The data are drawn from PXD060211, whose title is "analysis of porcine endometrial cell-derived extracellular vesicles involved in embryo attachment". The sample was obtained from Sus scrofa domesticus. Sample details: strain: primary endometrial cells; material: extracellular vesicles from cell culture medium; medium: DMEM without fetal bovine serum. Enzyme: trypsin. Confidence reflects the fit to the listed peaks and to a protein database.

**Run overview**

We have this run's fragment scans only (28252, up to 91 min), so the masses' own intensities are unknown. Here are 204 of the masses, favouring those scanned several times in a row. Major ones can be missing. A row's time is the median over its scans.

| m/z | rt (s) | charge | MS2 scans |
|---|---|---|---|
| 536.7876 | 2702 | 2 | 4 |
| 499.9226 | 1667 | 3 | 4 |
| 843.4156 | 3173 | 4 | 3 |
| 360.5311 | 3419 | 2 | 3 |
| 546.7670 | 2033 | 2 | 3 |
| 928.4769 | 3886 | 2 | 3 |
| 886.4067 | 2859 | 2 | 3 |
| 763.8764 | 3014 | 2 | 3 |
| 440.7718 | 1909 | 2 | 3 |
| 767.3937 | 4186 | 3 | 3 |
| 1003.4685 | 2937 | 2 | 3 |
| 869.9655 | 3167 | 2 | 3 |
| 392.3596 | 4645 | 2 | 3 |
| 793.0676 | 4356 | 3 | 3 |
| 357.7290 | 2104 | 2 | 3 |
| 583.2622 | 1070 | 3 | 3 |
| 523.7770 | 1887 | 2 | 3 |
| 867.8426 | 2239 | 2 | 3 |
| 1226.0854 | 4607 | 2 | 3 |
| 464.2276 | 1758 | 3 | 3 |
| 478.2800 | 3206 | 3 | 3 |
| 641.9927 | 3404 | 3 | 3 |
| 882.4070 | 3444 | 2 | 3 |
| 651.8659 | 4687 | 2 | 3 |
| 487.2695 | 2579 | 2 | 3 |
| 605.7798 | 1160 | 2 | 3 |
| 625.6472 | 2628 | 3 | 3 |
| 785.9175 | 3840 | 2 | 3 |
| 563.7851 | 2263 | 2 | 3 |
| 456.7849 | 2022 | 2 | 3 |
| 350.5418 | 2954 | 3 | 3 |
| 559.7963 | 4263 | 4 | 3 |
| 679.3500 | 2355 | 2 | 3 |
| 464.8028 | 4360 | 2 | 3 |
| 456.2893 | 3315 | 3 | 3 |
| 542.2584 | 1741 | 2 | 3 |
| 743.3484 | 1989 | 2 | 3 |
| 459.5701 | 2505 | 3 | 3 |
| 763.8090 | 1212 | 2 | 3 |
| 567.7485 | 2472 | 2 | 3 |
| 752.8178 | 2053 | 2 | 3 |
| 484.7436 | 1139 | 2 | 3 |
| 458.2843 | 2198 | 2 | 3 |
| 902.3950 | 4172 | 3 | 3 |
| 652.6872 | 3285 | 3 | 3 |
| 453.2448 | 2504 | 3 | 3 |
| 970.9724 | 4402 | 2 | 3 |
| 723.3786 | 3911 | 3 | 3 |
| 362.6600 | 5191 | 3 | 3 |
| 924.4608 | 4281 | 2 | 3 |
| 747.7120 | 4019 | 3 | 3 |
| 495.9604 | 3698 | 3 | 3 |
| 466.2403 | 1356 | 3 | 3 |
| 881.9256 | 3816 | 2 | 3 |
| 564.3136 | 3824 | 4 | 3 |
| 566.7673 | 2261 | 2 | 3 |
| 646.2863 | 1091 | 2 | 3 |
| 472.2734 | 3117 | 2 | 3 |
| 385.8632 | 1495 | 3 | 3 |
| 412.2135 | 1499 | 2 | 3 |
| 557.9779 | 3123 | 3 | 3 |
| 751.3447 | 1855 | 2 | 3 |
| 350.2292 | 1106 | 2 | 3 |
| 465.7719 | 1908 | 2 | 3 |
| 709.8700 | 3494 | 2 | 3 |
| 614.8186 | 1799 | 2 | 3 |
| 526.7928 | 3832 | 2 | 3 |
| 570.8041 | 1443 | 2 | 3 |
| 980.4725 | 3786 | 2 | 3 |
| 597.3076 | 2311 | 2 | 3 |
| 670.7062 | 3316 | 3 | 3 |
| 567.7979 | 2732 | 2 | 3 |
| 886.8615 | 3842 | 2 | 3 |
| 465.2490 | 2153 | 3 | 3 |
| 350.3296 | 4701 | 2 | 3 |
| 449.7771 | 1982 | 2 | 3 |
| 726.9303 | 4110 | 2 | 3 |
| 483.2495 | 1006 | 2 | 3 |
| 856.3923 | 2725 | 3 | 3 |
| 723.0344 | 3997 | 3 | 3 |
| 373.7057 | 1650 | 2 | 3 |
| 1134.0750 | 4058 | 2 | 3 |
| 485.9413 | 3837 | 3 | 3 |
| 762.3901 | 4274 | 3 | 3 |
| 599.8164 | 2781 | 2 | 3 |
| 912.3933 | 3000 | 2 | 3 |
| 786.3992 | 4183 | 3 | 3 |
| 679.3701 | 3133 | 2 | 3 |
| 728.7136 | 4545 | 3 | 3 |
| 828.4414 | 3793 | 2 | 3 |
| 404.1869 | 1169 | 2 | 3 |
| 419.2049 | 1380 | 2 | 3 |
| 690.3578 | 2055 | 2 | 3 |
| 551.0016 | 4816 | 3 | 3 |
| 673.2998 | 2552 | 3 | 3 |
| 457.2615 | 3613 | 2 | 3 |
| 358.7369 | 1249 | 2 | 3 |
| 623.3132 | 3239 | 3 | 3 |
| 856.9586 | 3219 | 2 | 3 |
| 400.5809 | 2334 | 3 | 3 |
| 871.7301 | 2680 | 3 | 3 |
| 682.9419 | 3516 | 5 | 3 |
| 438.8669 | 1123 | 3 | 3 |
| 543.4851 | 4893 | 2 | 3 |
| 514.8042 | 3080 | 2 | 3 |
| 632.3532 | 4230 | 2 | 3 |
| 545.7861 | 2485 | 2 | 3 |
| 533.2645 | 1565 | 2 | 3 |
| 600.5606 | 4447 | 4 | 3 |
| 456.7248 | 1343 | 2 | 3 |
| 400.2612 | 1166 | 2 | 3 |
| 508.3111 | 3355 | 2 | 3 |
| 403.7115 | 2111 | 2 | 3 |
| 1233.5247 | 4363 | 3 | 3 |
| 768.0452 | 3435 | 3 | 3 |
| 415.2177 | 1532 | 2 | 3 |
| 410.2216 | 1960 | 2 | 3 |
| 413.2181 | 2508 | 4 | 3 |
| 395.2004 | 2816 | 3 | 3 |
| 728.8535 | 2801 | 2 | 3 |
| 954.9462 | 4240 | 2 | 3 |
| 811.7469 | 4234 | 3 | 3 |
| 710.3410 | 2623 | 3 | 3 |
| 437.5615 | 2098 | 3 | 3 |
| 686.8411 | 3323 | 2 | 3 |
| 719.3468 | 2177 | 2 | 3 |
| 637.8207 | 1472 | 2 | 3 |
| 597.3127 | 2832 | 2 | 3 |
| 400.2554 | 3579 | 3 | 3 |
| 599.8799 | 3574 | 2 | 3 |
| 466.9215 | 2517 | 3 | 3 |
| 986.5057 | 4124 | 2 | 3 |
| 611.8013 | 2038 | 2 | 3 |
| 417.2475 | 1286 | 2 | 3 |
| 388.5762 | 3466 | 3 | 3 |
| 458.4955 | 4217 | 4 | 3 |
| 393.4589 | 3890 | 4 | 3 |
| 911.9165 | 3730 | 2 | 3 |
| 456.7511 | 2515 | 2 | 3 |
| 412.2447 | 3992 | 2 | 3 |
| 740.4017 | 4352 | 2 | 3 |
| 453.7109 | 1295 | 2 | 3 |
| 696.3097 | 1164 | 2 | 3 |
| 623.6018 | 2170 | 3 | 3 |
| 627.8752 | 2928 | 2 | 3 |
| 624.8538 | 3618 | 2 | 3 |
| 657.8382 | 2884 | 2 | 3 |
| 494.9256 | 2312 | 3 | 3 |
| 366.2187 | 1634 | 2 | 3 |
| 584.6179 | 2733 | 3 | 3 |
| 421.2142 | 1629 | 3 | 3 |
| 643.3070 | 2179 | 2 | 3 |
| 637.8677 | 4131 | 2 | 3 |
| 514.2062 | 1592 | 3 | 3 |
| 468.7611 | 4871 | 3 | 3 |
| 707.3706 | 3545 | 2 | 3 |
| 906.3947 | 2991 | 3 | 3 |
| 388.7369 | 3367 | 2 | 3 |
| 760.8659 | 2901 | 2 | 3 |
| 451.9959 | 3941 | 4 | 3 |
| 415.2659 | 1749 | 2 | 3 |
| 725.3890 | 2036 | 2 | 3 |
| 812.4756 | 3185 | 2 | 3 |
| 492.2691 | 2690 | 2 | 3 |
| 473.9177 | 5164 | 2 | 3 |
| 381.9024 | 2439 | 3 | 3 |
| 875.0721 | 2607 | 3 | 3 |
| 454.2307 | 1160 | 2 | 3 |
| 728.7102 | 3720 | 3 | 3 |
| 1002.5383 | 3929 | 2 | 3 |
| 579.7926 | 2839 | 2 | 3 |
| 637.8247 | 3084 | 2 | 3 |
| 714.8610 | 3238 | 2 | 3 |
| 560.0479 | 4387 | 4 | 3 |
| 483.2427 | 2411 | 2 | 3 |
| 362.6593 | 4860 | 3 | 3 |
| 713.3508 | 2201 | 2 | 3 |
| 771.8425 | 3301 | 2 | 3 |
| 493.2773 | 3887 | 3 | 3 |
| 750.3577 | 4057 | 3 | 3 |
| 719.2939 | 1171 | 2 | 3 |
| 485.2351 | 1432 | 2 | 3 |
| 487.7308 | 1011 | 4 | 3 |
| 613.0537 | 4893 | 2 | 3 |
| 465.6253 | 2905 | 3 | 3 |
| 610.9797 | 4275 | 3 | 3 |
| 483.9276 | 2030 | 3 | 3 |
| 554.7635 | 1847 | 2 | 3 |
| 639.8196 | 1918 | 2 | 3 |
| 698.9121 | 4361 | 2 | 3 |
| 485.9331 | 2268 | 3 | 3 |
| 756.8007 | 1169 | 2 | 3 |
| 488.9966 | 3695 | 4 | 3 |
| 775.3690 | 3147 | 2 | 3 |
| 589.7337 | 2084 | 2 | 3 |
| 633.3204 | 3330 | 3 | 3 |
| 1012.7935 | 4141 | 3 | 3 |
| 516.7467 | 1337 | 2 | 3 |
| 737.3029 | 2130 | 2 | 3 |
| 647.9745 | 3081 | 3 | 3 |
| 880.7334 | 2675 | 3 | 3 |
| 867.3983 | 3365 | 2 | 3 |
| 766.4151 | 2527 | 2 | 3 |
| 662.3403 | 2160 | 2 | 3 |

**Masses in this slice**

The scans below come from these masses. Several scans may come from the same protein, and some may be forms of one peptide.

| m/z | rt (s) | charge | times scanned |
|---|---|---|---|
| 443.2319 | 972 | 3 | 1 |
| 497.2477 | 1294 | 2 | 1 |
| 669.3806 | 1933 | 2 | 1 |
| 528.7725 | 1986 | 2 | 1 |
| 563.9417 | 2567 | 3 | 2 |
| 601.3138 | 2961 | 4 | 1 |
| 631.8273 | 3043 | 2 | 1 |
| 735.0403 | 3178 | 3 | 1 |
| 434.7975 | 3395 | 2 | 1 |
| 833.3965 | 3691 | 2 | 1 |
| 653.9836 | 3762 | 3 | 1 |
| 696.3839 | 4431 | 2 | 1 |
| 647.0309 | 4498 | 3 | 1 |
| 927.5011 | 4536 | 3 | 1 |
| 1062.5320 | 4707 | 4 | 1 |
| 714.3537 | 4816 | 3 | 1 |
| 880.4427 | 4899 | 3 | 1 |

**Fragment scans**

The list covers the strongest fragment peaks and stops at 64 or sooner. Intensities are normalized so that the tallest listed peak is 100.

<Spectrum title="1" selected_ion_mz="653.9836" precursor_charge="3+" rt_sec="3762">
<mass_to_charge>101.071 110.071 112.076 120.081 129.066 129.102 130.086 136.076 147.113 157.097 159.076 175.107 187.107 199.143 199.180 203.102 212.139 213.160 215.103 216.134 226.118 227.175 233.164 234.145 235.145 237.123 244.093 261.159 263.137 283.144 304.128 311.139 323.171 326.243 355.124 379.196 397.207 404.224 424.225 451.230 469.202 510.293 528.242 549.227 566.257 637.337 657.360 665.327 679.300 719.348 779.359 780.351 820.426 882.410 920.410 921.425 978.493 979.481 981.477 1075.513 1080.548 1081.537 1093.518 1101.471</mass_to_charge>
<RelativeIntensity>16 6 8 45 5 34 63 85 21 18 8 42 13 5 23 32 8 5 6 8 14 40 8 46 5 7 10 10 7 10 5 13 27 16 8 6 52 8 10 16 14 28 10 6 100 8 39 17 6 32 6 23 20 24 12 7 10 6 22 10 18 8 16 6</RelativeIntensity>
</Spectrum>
Explained peaks: 566.257 is internal PPQQD | 136.076 is imm(Y) | 130.086 is y_1-NH3+ | 397.207 is b_4+ | 234.145 is y_2+ | 120.081 is imm(F) | 175.107 is a_2+ | 657.360 is y_5+ | 129.102 is y_1-H2O+ | 203.102 is b_2+ | 510.293 is y_4+ | 323.171 is internal PPQ | 147.113 is y_1+ | 820.426 is y_6+ | 665.327 is internal PPQQDV | 451.230 is internal PPQQ | 101.071 is imm(Q) | 1093.518 is y_9+ | 469.202 is internal PQQD | 226.118 is internal PQ | 187.107 is internal DV-CO | 311.139 is internal YF | 244.093 is internal QD | 1075.513 is y_9-H2O+ | 424.225 is internal YFL | 261.159 is internal FL | 283.144 is internal YF-CO | 978.493 is y_8+ | 216.134 is y_2-H2O+ | 233.164 is internal FL-CO | 159.076 is internal GT | 921.425 is y_16-NH3++ | 379.196 is b_4-H2O+ | 215.103 is internal DV
Candidate: TTPPQQDVDGTYFLYSK, 99%
From: IgG heavy chain (IGHG, L8B0R9)

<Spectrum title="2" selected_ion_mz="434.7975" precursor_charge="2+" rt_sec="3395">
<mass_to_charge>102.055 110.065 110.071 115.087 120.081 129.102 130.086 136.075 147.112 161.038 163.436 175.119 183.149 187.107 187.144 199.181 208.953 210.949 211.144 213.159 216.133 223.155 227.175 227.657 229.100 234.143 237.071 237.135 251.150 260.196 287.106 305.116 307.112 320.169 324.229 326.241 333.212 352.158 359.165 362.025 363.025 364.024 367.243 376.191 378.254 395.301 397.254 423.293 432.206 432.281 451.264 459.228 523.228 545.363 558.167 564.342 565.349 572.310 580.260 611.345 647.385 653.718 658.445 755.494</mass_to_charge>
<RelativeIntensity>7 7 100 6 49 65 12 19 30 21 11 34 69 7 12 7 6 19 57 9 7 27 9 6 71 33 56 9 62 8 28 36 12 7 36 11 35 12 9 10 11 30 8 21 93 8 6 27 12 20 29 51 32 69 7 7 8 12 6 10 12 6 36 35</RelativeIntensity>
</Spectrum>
Explained peaks: 378.254 is y_7++ | 545.363 is y_5+ | 129.102 is y_1-H2O+ | 324.229 is b_3+ | 755.494 is y_7+ | 147.112 is y_1+ | 130.086 is y_1-NH3+ | 227.175 is b_2+ | 260.196 is y_2+ | 199.181 is a_2+
Candidate: LLPSVVLK, 45%; or anything else, 55%
From: Proheparin-binding EGF-like growth factor (HBEGF, Q01580), if the peptide is right

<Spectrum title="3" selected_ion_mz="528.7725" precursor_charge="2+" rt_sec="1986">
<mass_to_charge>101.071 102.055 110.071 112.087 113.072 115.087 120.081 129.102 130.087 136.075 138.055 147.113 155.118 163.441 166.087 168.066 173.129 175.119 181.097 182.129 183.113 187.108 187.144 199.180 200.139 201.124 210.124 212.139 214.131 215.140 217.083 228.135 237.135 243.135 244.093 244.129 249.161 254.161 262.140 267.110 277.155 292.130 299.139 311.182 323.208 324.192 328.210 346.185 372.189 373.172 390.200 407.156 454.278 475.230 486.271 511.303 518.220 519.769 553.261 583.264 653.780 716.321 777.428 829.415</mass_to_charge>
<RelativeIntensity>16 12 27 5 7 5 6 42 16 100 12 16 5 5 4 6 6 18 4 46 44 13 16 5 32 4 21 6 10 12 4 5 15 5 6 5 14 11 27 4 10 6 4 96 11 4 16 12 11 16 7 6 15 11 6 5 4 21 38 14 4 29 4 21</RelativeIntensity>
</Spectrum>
Explained peaks: 136.075 is imm(Y) | 129.102 is y_1-H2O+ | 553.261 is y_4+ | 200.139 is a_2+ | 716.321 is y_5+ | 262.140 is y_2+ | 519.769 is p-H2O++ | 829.415 is y_6+ | 210.124 is b_2-H2O+ | 130.087 is y_1-NH3+ | 373.172 is y_3-NH3+ | 147.113 is y_1+ | 101.071 is a_1+ | 249.161 is internal LY-CO | 323.208 is b_3-H2O+ | 372.189 is y_3-H2O+ | 277.155 is internal LY | 390.200 is y_3+ | 486.271 is b_4-H2O+ | 407.156 is internal YQD | 244.093 is internal QD | 292.130 is internal YQ | 228.135 is b_2+ | 244.129 is y_2-H2O+ | 324.192 is b_3-NH3+
Candidate: QVLYYQDK, 99%
From: Beta-2-glycoprotein 1 (APOH, A0A8D1VIU0)

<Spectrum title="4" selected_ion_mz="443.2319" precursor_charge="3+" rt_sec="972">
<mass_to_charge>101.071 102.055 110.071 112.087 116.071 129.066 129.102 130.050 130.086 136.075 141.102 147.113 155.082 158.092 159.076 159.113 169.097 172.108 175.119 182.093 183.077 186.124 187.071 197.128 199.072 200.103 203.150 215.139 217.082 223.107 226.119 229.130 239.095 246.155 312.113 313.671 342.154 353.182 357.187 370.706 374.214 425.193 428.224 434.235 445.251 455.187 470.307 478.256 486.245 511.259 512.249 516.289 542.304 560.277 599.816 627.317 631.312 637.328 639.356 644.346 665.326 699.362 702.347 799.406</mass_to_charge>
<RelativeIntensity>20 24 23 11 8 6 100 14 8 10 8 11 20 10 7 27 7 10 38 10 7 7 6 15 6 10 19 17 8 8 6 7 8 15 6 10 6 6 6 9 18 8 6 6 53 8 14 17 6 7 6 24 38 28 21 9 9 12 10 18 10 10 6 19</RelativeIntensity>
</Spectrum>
Explained peaks: 445.251 is y_4+ | 175.119 is y_1+ | 542.304 is y_10++ | 560.277 is y_5+ | 102.055 is a_1+ | 599.816 is y_11++ | 101.071 is imm(Q) | 799.406 is y_8+ | 374.214 is y_3+ | 478.256 is y_9++ | 246.155 is y_2+ | 130.050 is b_1+ | 112.087 is imm(R-NH3) | 158.092 is y_1-NH3+ | 631.312 is y_6+ | 217.082 is a_2+ | 229.130 is y_2-NH3+ | 511.259 is b_4-H2O+ | 428.224 is y_4-NH3+ | 512.249 is b_4-NH3+ | 702.347 is y_7+ | 357.187 is y_3-NH3+
Candidate: (ac)-SDKRPAADAQAR, 90%
From: Erythrocyte band 7 integral membrane protein isoform a (STOM_tv1, K9J6J2)

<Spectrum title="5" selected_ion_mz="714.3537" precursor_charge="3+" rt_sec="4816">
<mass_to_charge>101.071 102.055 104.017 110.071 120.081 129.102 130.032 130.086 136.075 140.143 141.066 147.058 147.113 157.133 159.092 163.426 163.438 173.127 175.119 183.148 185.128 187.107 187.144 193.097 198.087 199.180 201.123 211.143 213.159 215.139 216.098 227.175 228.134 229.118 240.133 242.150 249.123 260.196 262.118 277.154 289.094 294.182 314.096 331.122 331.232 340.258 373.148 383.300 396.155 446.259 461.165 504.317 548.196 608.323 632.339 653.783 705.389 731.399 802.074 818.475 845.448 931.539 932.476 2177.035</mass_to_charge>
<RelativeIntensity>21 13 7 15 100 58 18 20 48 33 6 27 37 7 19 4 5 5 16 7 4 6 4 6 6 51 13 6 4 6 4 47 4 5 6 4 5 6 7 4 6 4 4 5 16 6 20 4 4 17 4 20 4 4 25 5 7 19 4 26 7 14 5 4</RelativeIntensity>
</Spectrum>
Explained peaks: 120.081 is imm(F) | 129.102 is y_1-H2O+ | 199.180 is a_2+ | 136.075 is imm(Y) | 227.175 is b_2+ | 147.113 is y_1+ | 632.339 is y_5+ | 130.086 is y_1-NH3+ | 373.148 is internal WDA | 731.399 is y_6+ | 159.092 is imm(W) | 446.259 is y_4+ | 331.232 is y_3+ | 845.448 is y_7+ | 157.133 is internal LA-CO | 262.118 is internal FN | 289.094 is internal NC[+71.0371] | 260.196 is y_2+ | 340.258 is b_3+ | 242.150 is internal LAG | 185.128 is internal LA
Candidate: LLLAGYDDFNC[+71.0371]NVWDALK, 90%
From: Guanine nucleotide binding protein (G protein), beta polypeptide 1 (GNB1, A0A0B8RZJ8)

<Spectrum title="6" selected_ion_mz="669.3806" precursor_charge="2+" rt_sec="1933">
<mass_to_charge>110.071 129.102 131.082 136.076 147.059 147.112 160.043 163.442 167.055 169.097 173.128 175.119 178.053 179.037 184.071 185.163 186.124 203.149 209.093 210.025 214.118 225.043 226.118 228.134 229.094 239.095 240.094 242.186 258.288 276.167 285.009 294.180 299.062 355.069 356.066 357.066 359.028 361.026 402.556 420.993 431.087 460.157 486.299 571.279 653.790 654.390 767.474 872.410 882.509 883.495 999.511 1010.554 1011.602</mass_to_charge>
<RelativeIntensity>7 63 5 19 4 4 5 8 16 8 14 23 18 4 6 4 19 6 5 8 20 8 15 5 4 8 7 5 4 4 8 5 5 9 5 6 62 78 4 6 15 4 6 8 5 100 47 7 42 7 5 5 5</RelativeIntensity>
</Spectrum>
Explained peaks: 654.390 is y_6+ | 767.474 is y_7+ | 882.509 is y_8+ | 175.119 is y_1+ | 214.118 is b_2+ | 186.124 is a_2+ | 571.279 is b_5+ | 486.299 is y_4+ | 276.167 is y_2+
Candidate: VNNKDLPAPITR, 99%
From: IgG heavy chain (IGHG, L8B0R9)

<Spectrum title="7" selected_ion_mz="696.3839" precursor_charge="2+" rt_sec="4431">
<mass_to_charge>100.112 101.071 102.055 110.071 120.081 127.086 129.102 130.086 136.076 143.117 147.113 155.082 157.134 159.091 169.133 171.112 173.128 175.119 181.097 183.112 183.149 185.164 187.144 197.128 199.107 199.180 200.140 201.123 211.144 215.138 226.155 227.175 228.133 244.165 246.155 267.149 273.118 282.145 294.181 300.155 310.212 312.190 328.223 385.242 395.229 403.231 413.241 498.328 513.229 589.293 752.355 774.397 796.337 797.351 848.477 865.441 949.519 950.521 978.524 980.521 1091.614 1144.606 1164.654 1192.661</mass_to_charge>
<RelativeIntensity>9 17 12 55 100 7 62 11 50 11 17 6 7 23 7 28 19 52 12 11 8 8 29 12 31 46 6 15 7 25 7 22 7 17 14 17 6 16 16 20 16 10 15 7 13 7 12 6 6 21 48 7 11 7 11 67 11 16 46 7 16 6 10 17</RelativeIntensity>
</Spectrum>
Explained peaks: 865.441 is y_7+ | 175.119 is y_1+ | 136.076 is imm(Y) | 752.355 is y_6+ | 978.524 is y_8+ | 199.107 is b_2+ | 171.112 is a_2+ | 589.293 is y_5+ | 300.155 is b_3+ | 1192.661 is y_10+ | 294.181 is internal PTL-H2O | 310.212 is internal TLI-H2O | 282.145 is b_3-H2O+ | 1091.614 is y_9+ | 328.223 is internal TLI | 395.229 is b_4-H2O+ | 413.241 is b_4+ | 102.055 is imm(E) | 181.097 is b_2-H2O+ | 312.190 is internal PTL | 403.231 is y_3+ | 385.242 is a_4+ | 273.118 is y_2-NH3+
Candidate: TPTLILYGELDR selected as M+1, 99%
From: Abhydrolase domain containing 14A (ABHD14A, A0A8D0JBM3)

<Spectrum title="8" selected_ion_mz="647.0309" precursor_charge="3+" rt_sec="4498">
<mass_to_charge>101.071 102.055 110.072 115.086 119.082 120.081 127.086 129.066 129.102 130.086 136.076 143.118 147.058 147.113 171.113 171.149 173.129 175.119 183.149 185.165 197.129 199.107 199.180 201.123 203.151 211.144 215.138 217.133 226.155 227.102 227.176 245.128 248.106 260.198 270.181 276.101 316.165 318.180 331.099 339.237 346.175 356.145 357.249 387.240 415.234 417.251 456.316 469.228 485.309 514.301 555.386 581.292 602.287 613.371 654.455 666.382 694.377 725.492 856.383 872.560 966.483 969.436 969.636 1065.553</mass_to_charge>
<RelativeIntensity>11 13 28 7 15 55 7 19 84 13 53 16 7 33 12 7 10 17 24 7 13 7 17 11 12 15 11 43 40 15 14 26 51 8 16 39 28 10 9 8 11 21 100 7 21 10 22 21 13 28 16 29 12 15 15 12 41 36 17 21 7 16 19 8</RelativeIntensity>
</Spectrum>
Explained peaks: 357.249 is y_3+ | 129.102 is y_1-H2O+ | 120.081 is imm(F) | 248.106 is a_2+ | 694.377 is internal PKPEEL | 276.101 is b_2+ | 725.492 is y_7+ | 147.113 is y_1+ | 581.292 is internal PKPEE | 514.301 is internal PFAVV | 316.165 is internal PFA | 456.316 is y_4+ | 469.228 is internal PEEL | 356.145 is internal PEE | 415.234 is internal PFAV | 872.560 is y_8+ | 856.383 is b_7+ | 270.181 is internal AVV | 555.386 is y_5+ | 613.371 is internal PFAVVV | 654.455 is y_6+ | 130.086 is y_1-NH3+ | 485.309 is y_9++ | 102.055 is imm(E) | 417.251 is internal FAVV | 318.180 is internal FAV | 339.237 is y_3-H2O+ | 260.198 is y_2+
Candidate: TC[+71.0371]PKPEELPFAVVVPLK selected as M+1, 90%
From: Beta-2-glycoprotein 1 (APOH, A0A8D1VIU0)

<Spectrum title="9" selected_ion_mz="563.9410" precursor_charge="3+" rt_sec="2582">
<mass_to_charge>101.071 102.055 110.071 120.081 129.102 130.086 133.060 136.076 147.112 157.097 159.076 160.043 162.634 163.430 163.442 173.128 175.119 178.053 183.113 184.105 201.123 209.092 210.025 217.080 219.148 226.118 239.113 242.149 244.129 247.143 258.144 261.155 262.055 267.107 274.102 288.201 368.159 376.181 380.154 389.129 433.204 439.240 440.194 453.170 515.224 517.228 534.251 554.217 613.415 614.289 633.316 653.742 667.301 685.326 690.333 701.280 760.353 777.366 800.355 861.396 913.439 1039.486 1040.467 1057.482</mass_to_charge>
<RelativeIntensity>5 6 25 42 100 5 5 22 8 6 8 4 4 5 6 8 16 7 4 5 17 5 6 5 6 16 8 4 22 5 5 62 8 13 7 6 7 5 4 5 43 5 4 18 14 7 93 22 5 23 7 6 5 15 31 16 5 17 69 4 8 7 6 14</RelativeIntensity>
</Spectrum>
Explained peaks: 129.102 is y_1-H2O+ | 534.251 is y_5+ | 800.355 is b_7+ | 261.155 is y_2+ | 433.204 is y_4+ | 120.081 is imm(F) | 690.333 is y_7+ | 110.071 is imm(H) | 614.289 is b_5+ | 244.129 is y_2-NH3+ | 453.170 is internal HEAD | 201.123 is internal LS | 777.366 is y_8+ | 685.326 is b_6+ | 1057.482 is b_10+ | 515.224 is internal FTHE | 267.107 is internal HE | 147.112 is y_1+ | 159.076 is internal TG | 239.113 is internal TH | 173.128 is internal LS-CO | 913.439 is b_8+ | 633.316 is y_6+ | 274.102 is internal TGD | 517.228 is y_5-NH3+ | 1039.486 is b_10-H2O+ | 219.148 is a_2+ | 157.097 is internal GV | 102.055 is imm(E) | 258.144 is internal LSG | 376.181 is y_3+ | 130.086 is y_1-NH3+ | 247.143 is b_2+ | 760.353 is y_8-NH3+ | 183.113 is internal LS-H2O
Candidate: VFTHEADLSGVTGDNK, 99%
From: Serpin A3-8 (LOC396685, A0A8D1PPI7)

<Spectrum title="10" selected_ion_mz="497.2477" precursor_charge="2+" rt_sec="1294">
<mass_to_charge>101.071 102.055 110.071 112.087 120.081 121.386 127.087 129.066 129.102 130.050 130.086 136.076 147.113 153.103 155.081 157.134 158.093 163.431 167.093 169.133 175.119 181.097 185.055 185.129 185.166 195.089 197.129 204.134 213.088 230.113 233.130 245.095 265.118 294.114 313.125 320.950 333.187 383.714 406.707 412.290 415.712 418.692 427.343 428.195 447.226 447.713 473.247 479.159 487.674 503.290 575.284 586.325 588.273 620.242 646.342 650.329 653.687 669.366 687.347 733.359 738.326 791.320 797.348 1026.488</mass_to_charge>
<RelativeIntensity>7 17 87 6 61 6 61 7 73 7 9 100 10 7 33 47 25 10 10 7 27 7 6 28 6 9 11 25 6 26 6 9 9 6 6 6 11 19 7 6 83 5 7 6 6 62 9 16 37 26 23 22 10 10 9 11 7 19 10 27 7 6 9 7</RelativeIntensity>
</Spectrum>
Explained peaks: 415.712 is y_8-CH4SO++ | 447.713 is y_8++ | 175.119 is y_1+ | 503.290 is y_5+ | 158.093 is y_1-NH3+ | 333.187 is y_3+ | 650.329 is y_6+ | 197.129 is b_2+ | 169.133 is a_2+ | 112.087 is imm(R-NH3)
Candidate: VPM(ox)M(ox)GITGR, 80%; or anything else, 20%
From: a variant or close relative of Serpin A3-8 (LOC396685, A0A8D1PPI7), if the peptide is right

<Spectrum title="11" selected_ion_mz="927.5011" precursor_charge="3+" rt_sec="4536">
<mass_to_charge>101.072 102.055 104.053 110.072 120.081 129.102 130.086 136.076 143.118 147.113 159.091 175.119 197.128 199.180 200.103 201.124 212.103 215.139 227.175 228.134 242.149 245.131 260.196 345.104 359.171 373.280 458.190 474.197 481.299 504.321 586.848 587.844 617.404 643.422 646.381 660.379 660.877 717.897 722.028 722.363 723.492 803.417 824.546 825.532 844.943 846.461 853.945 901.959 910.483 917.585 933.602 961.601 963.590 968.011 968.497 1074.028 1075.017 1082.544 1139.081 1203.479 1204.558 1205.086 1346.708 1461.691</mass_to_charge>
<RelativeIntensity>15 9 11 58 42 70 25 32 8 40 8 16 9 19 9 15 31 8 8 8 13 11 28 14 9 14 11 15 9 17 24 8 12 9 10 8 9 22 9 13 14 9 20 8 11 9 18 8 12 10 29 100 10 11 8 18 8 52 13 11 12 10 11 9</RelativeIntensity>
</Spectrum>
Explained peaks: 129.102 is y_1-H2O+ | 110.072 is imm(H) | 1082.544 is b_20++ | 120.081 is imm(F) | 147.113 is y_1+ | 212.103 is internal PN | 260.196 is y_2+ | 130.086 is y_1-NH3+ | 717.897 is b_13++ | 199.180 is internal II-CO | 853.945 is b_16++ | 1074.028 is b_20-NH3++ | 504.321 is y_4+ | 373.280 is y_3+ | 345.104 is internal DND | 1139.081 is b_21++ | 722.363 is y_13-NH3++ | 910.483 is b_17++ | 617.404 is y_5+ | 968.011 is b_18++ | 844.943 is b_16-H2O++ | 1346.708 is y_12+ | 245.131 is internal IM | 458.190 is internal LDND | 104.053 is imm(M) | 803.417 is b_15++ | 197.128 is internal IT-H2O | 359.171 is internal PNF | 846.461 is y_7+ | 660.877 is b_12++ | 215.139 is internal IT | 825.532 is b_8+ | 228.134 is b_2+ | 227.175 is internal II
Candidate: INAAKIITHPNFNGNTLDNDIMLIK, 99%
From: Trypsin (P00761)

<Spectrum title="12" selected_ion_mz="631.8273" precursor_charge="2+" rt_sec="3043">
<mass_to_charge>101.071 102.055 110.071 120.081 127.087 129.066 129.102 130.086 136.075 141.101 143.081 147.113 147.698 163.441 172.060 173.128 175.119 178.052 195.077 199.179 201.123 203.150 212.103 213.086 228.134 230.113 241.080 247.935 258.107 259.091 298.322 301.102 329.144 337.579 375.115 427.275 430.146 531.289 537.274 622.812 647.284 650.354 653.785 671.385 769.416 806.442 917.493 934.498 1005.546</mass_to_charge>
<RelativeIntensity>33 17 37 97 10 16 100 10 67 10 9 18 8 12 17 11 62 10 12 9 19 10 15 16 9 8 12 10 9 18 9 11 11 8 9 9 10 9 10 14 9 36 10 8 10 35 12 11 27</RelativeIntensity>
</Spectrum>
Explained peaks: 120.081 is imm(F) | 175.119 is y_1+ | 650.354 is y_5+ | 806.442 is y_7+ | 101.071 is a_1+ | 1005.546 is y_9+ | 102.055 is imm(E) | 622.812 is p-H2O++ | 241.080 is b_2-NH3+ | 917.493 is y_8-NH3+ | 329.144 is b_3+ | 934.498 is y_8+ | 537.274 is y_4+ | 258.107 is b_2+ | 230.113 is a_2+
Candidate: QEAQGVLSQFR, 99%
From: Galactoside alpha-(1,2)-fucosyltransferase 1 (FUT1, Q29043)

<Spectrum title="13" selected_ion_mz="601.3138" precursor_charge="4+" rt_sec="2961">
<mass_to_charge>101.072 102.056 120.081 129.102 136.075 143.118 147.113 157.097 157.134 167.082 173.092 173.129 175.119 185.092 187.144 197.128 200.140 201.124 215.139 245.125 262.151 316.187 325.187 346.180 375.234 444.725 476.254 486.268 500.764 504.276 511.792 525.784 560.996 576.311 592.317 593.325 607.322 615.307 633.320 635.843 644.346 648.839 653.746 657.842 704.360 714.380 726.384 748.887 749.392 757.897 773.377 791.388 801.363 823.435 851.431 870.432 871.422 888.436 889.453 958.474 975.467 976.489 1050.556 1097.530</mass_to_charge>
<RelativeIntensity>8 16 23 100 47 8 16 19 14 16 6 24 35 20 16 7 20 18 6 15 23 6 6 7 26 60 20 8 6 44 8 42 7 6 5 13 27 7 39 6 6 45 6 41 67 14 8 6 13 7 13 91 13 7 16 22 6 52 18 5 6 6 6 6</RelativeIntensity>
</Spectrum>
Explained peaks: 791.388 is y_7+ | 704.360 is y_6+ | 444.725 is y_8++ | 888.436 is y_8+ | 136.075 is imm(Y) | 648.839 is b_12-H2O++ | 504.276 is y_4+ | 525.784 is b_10++ | 657.842 is b_12++ | 633.320 is y_5+ | 175.119 is y_1+ | 607.322 is b_11++ | 375.234 is y_3+ | 173.129 is internal LS-CO | 120.081 is b_3-H2O++ | 262.151 is y_2+ | 870.432 is y_8-H2O+ | 185.092 is internal PS | 476.254 is b_9++ | 200.140 is b_2+ | 157.097 is internal PS-CO | 201.124 is internal LS | 102.056 is imm(E) | 167.082 is internal PS-H2O | 187.144 is internal TL-CO | 245.125 is y_2-NH3+ | 714.380 is b_13++ | 749.392 is b_14-NH3++ | 773.377 is y_7-H2O+ | 486.268 is y_4-H2O+ | 726.384 is b_7+ | 101.072 is imm(Q) | 197.128 is internal TL-H2O | 757.897 is b_14++ | 615.307 is y_5-H2O+ | 823.435 is b_8+ | 871.422 is y_8-NH3+ | 215.139 is internal TL | 748.887 is b_14-H2O++ | 975.467 is y_9+ | 1050.556 is b_10+ | 325.187 is internal PQV
Candidate: AKGPSREPQVYTLSPSAEELSR, 99%
From: IgG heavy chain (IGHG, L8B0R9)

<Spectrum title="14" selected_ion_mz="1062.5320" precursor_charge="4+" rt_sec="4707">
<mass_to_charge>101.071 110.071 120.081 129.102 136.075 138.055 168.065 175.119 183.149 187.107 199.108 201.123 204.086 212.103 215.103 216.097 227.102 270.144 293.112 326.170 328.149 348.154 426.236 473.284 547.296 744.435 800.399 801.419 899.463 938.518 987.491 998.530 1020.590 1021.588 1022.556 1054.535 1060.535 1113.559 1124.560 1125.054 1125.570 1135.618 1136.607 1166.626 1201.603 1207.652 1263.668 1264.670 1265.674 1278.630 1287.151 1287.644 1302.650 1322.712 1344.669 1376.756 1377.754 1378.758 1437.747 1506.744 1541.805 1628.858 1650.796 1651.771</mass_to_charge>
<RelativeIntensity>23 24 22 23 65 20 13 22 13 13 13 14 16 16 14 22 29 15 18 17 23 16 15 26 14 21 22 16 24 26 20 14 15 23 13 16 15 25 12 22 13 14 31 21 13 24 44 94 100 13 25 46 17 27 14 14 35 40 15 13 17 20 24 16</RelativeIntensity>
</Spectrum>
Explained peaks: 136.075 is imm(Y) | 1287.644 is y_22++ 13C | 1322.712 is y_12+ | 938.518 is y_8+ | 1287.151 is y_22++ | 110.071 is imm(H) | 101.071 is imm(Q) | 328.149 is b_3+ | 129.102 is y_1-H2O+ | 1125.054 is y_19++ 13C | 120.081 is imm(F) | 1166.626 is y_10+ | 326.170 is internal PEV | 1060.535 is y_18++ | 1437.747 is y_13+ | 199.108 is b_2+ | 1278.630 is y_22-NH3++ | 1124.560 is y_19++
Candidate: TPEVTC[+71.0371]VVVDVSQENPEVQFSWYVDGVEVHTAQTRPK selected as M+3, 60%; or TPEVTC[+71.0371]VVVDVSQEN[+0.9840]PEVQFSWYVDGVEVHTAQTRPK selected as M+2, 15%; or TPEVTC[+71.0371]VVVDVSQENPEVQ[+0.9840]FSWYVDGVEVHTAQTRPK selected as M+2, 15%
From: IgG heavy chain (IGHG, L8B0R9) (or a close relative)

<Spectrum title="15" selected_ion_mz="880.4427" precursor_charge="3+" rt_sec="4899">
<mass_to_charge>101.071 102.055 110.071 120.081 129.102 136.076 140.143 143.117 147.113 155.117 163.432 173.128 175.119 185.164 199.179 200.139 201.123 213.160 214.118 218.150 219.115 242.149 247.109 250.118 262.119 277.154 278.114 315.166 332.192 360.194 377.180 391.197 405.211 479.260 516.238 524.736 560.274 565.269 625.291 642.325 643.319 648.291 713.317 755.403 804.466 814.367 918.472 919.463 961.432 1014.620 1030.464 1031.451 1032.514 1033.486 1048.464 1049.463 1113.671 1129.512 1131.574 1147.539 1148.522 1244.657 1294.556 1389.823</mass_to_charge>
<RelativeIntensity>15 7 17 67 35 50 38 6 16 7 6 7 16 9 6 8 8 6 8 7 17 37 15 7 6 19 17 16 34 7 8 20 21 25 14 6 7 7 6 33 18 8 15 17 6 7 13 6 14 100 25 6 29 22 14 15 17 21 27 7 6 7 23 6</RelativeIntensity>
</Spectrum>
Explained peaks: 120.081 is imm(F) | 136.076 is imm(Y) | 129.102 is y_1-H2O+ | 332.192 is y_3+ | 642.325 is y_5+ | 1032.514 is y_8+ | 1131.574 is y_9+ | 479.260 is y_4+ | 1030.464 is b_9-H2O+ | 1294.556 is b_11+ | 1129.512 is b_10-H2O+ | 391.197 is internal NYI | 277.154 is internal YI | 110.071 is imm(H) | 278.114 is internal NY | 755.403 is y_6+ | 219.115 is internal VM(ox)-CO | 315.166 is y_3-NH3+ | 147.113 is y_1+ | 247.109 is internal VM(ox) | 713.317 is b_6+ | 1049.463 is b_9+ 13C | 961.432 is b_8+ | 1048.464 is b_9+ | 918.472 is y_7+ | 185.164 is internal VL-CO | 200.139 is y_2-H2O+ | 201.123 is y_2-NH3+ | 214.118 is internal VN | 377.180 is internal VNY | 102.055 is imm(E) | 218.150 is y_2+ | 360.194 is internal M(ox)VL | 250.118 is internal NY-CO | 814.367 is b_7+ | 565.269 is b_10-H2O++ | 1244.657 is y_10+ | 1147.539 is b_10+ | 262.119 is internal FN | 625.291 is y_5-NH3+ | 524.736 is b_9++ | 213.160 is internal VL
Candidate: LFDEHATFSVM(ox)VLVNYIYFNAK selected as M+2, 99%
From: Serpin A3-8 (LOC396685, A0A8D1PPI7)

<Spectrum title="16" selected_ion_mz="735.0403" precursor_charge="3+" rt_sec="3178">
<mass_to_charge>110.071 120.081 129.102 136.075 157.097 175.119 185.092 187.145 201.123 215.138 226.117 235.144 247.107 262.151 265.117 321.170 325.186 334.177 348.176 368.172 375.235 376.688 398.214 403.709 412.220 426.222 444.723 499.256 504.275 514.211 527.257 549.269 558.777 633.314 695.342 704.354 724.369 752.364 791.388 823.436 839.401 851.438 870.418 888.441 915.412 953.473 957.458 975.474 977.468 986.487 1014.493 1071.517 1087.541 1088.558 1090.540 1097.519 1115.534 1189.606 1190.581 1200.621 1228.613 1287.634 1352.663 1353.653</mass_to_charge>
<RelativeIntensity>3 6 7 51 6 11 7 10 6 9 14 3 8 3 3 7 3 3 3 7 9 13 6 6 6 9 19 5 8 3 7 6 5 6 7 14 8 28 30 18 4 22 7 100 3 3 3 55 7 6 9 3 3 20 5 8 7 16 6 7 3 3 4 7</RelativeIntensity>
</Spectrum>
Relative to scan 13, the neutral mass is about 199.13 Da lighter. Recurring here: scan 13's y_3+, y_4+, y_5+, y_6+, y_7+, y_8+, y_8++ and y_9+. Shifted by that mass, divided by the ion's charge: scan 13's b_7+ to 527.257 (b_5+ here), b_9++ to 376.688 (b_7++ here), b_10+ to 851.438 (b_8+ here), b_10++ to 426.222 (b_8++ here).
Explained peaks: 888.441 is y_8+ | 975.474 is y_9+ | 136.075 is imm(Y) | 791.388 is y_7+ | 752.364 is b_7+ | 851.438 is b_8+ | 1088.558 is y_10+ | 444.723 is y_8++ | 823.436 is a_8+ | 1189.606 is y_11+ | 226.117 is internal PQ | 704.354 is y_6+ | 376.688 is b_7++ | 175.119 is y_1+ | 187.145 is internal TL-CO | 1014.493 is b_9+ | 426.222 is b_8++ | 375.235 is y_3+ | 215.138 is internal TL | 724.369 is a_7+ | 504.275 is y_4+ | 247.107 is internal YT-H2O | 527.257 is b_5+ | 185.092 is internal PS | 695.342 is internal PSREPQ | 368.172 is b_7-NH3++ | 633.314 is y_5+ | 549.269 is b_10-H2O++ | 201.123 is internal LS | 157.097 is internal PS-CO | 398.214 is b_4+ | 1352.663 is y_12+ | 325.186 is internal PQV | 957.458 is y_9-H2O+ | 262.151 is y_2+ | 265.117 is internal YT | 514.211 is internal PSAEE
Candidate: GPSREPQVYTLSPSAEELSR, 99%
From: IgG heavy chain (IGHG, L8B0R9)

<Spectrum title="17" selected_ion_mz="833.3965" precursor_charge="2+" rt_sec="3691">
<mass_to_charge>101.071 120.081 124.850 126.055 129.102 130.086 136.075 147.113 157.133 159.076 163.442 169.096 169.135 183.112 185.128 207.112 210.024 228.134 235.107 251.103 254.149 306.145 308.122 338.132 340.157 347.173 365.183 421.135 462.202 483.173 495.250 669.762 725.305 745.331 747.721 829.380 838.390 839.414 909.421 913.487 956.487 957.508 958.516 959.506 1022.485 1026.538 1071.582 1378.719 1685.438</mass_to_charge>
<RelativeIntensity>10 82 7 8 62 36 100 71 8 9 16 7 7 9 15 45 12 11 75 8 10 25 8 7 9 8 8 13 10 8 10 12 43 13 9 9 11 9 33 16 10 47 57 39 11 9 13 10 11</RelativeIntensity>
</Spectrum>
Explained peaks: no ion series assigned
Candidate: no peptide assigned

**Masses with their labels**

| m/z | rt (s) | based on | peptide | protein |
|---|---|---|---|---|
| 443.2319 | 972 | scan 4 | (ac)-SDKRPAADAQAR | Erythrocyte band 7 integral membrane protein isoform a (K9J6J2) |
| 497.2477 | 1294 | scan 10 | VPM(ox)M(ox)GITGR (uncertain) | a variant or close relative of Serpin A3-8 (A0A8D1PPI7), if the peptide is right |
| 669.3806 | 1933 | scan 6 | VNNKDLPAPITR | IGHG |
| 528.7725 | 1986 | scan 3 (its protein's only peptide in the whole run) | QVLYYQDK | APOH (rests on one peptide) |
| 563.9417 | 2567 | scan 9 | VFTHEADLSGVTGDNK | Serpin A3-8 (A0A8D1PPI7) |
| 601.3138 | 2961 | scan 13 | AKGPSREPQVYTLSPSAEELSR | IGHG |
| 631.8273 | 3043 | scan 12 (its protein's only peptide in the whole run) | QEAQGVLSQFR | FUT1 (rests on one peptide) |
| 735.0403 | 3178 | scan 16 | GPSREPQVYTLSPSAEELSR | IGHG |
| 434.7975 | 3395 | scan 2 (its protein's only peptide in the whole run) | LLPSVVLK (only a guess) | HBEGF, if the peptide is right (rests on one peptide) |
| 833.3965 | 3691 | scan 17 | unknown | - |
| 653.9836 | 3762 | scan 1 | TTPPQQDVDGTYFLYSK | IGHG |
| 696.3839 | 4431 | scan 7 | TPTLILYGELDR selected as M+1 | ABHD14A |
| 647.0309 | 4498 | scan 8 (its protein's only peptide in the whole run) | TC[+71.0371]PKPEELPFAVVVPLK selected as M+1 | APOH (rests on one peptide) |
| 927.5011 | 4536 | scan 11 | INAAKIITHPNFNGNTLDNDIMLIK | Trypsin (P00761) |
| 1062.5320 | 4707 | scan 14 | TPEVTC[+71.0371]VVVDVSQENPEVQFSWYVDGVEVHTAQTRPK selected as M+3 (uncertain) | IGHG (or a close relative) |
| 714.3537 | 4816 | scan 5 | LLLAGYDDFNC[+71.0371]NVWDALK | GNB1 |
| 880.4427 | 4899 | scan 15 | LFDEHATFSVM(ox)VLVNYIYFNAK selected as M+2 | Serpin A3-8 (A0A8D1PPI7) |

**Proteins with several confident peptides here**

- Scans 1, 6, 13, 14 and 16: 5 peptides of IgG heavy chain (IGHG, L8B0R9). These scans cover residues 262-298, 329-340, 345-366 and 401-417 of its 455 residues. 1 of the peptides could also come from a close relative.
- Scans 3 and 8: 2 peptides of Beta-2-glycoprotein 1 (APOH, A0A8D1VIU0). These scans cover residues 22-38 and 222-229 of its 345 residues.
- Scans 9 and 15: 2 peptides of Serpin A3-8 (LOC396685, A0A8D1PPI7). These scans cover residues 198-219 and 339-354 of its 423 residues. Scan 10 may belong here too.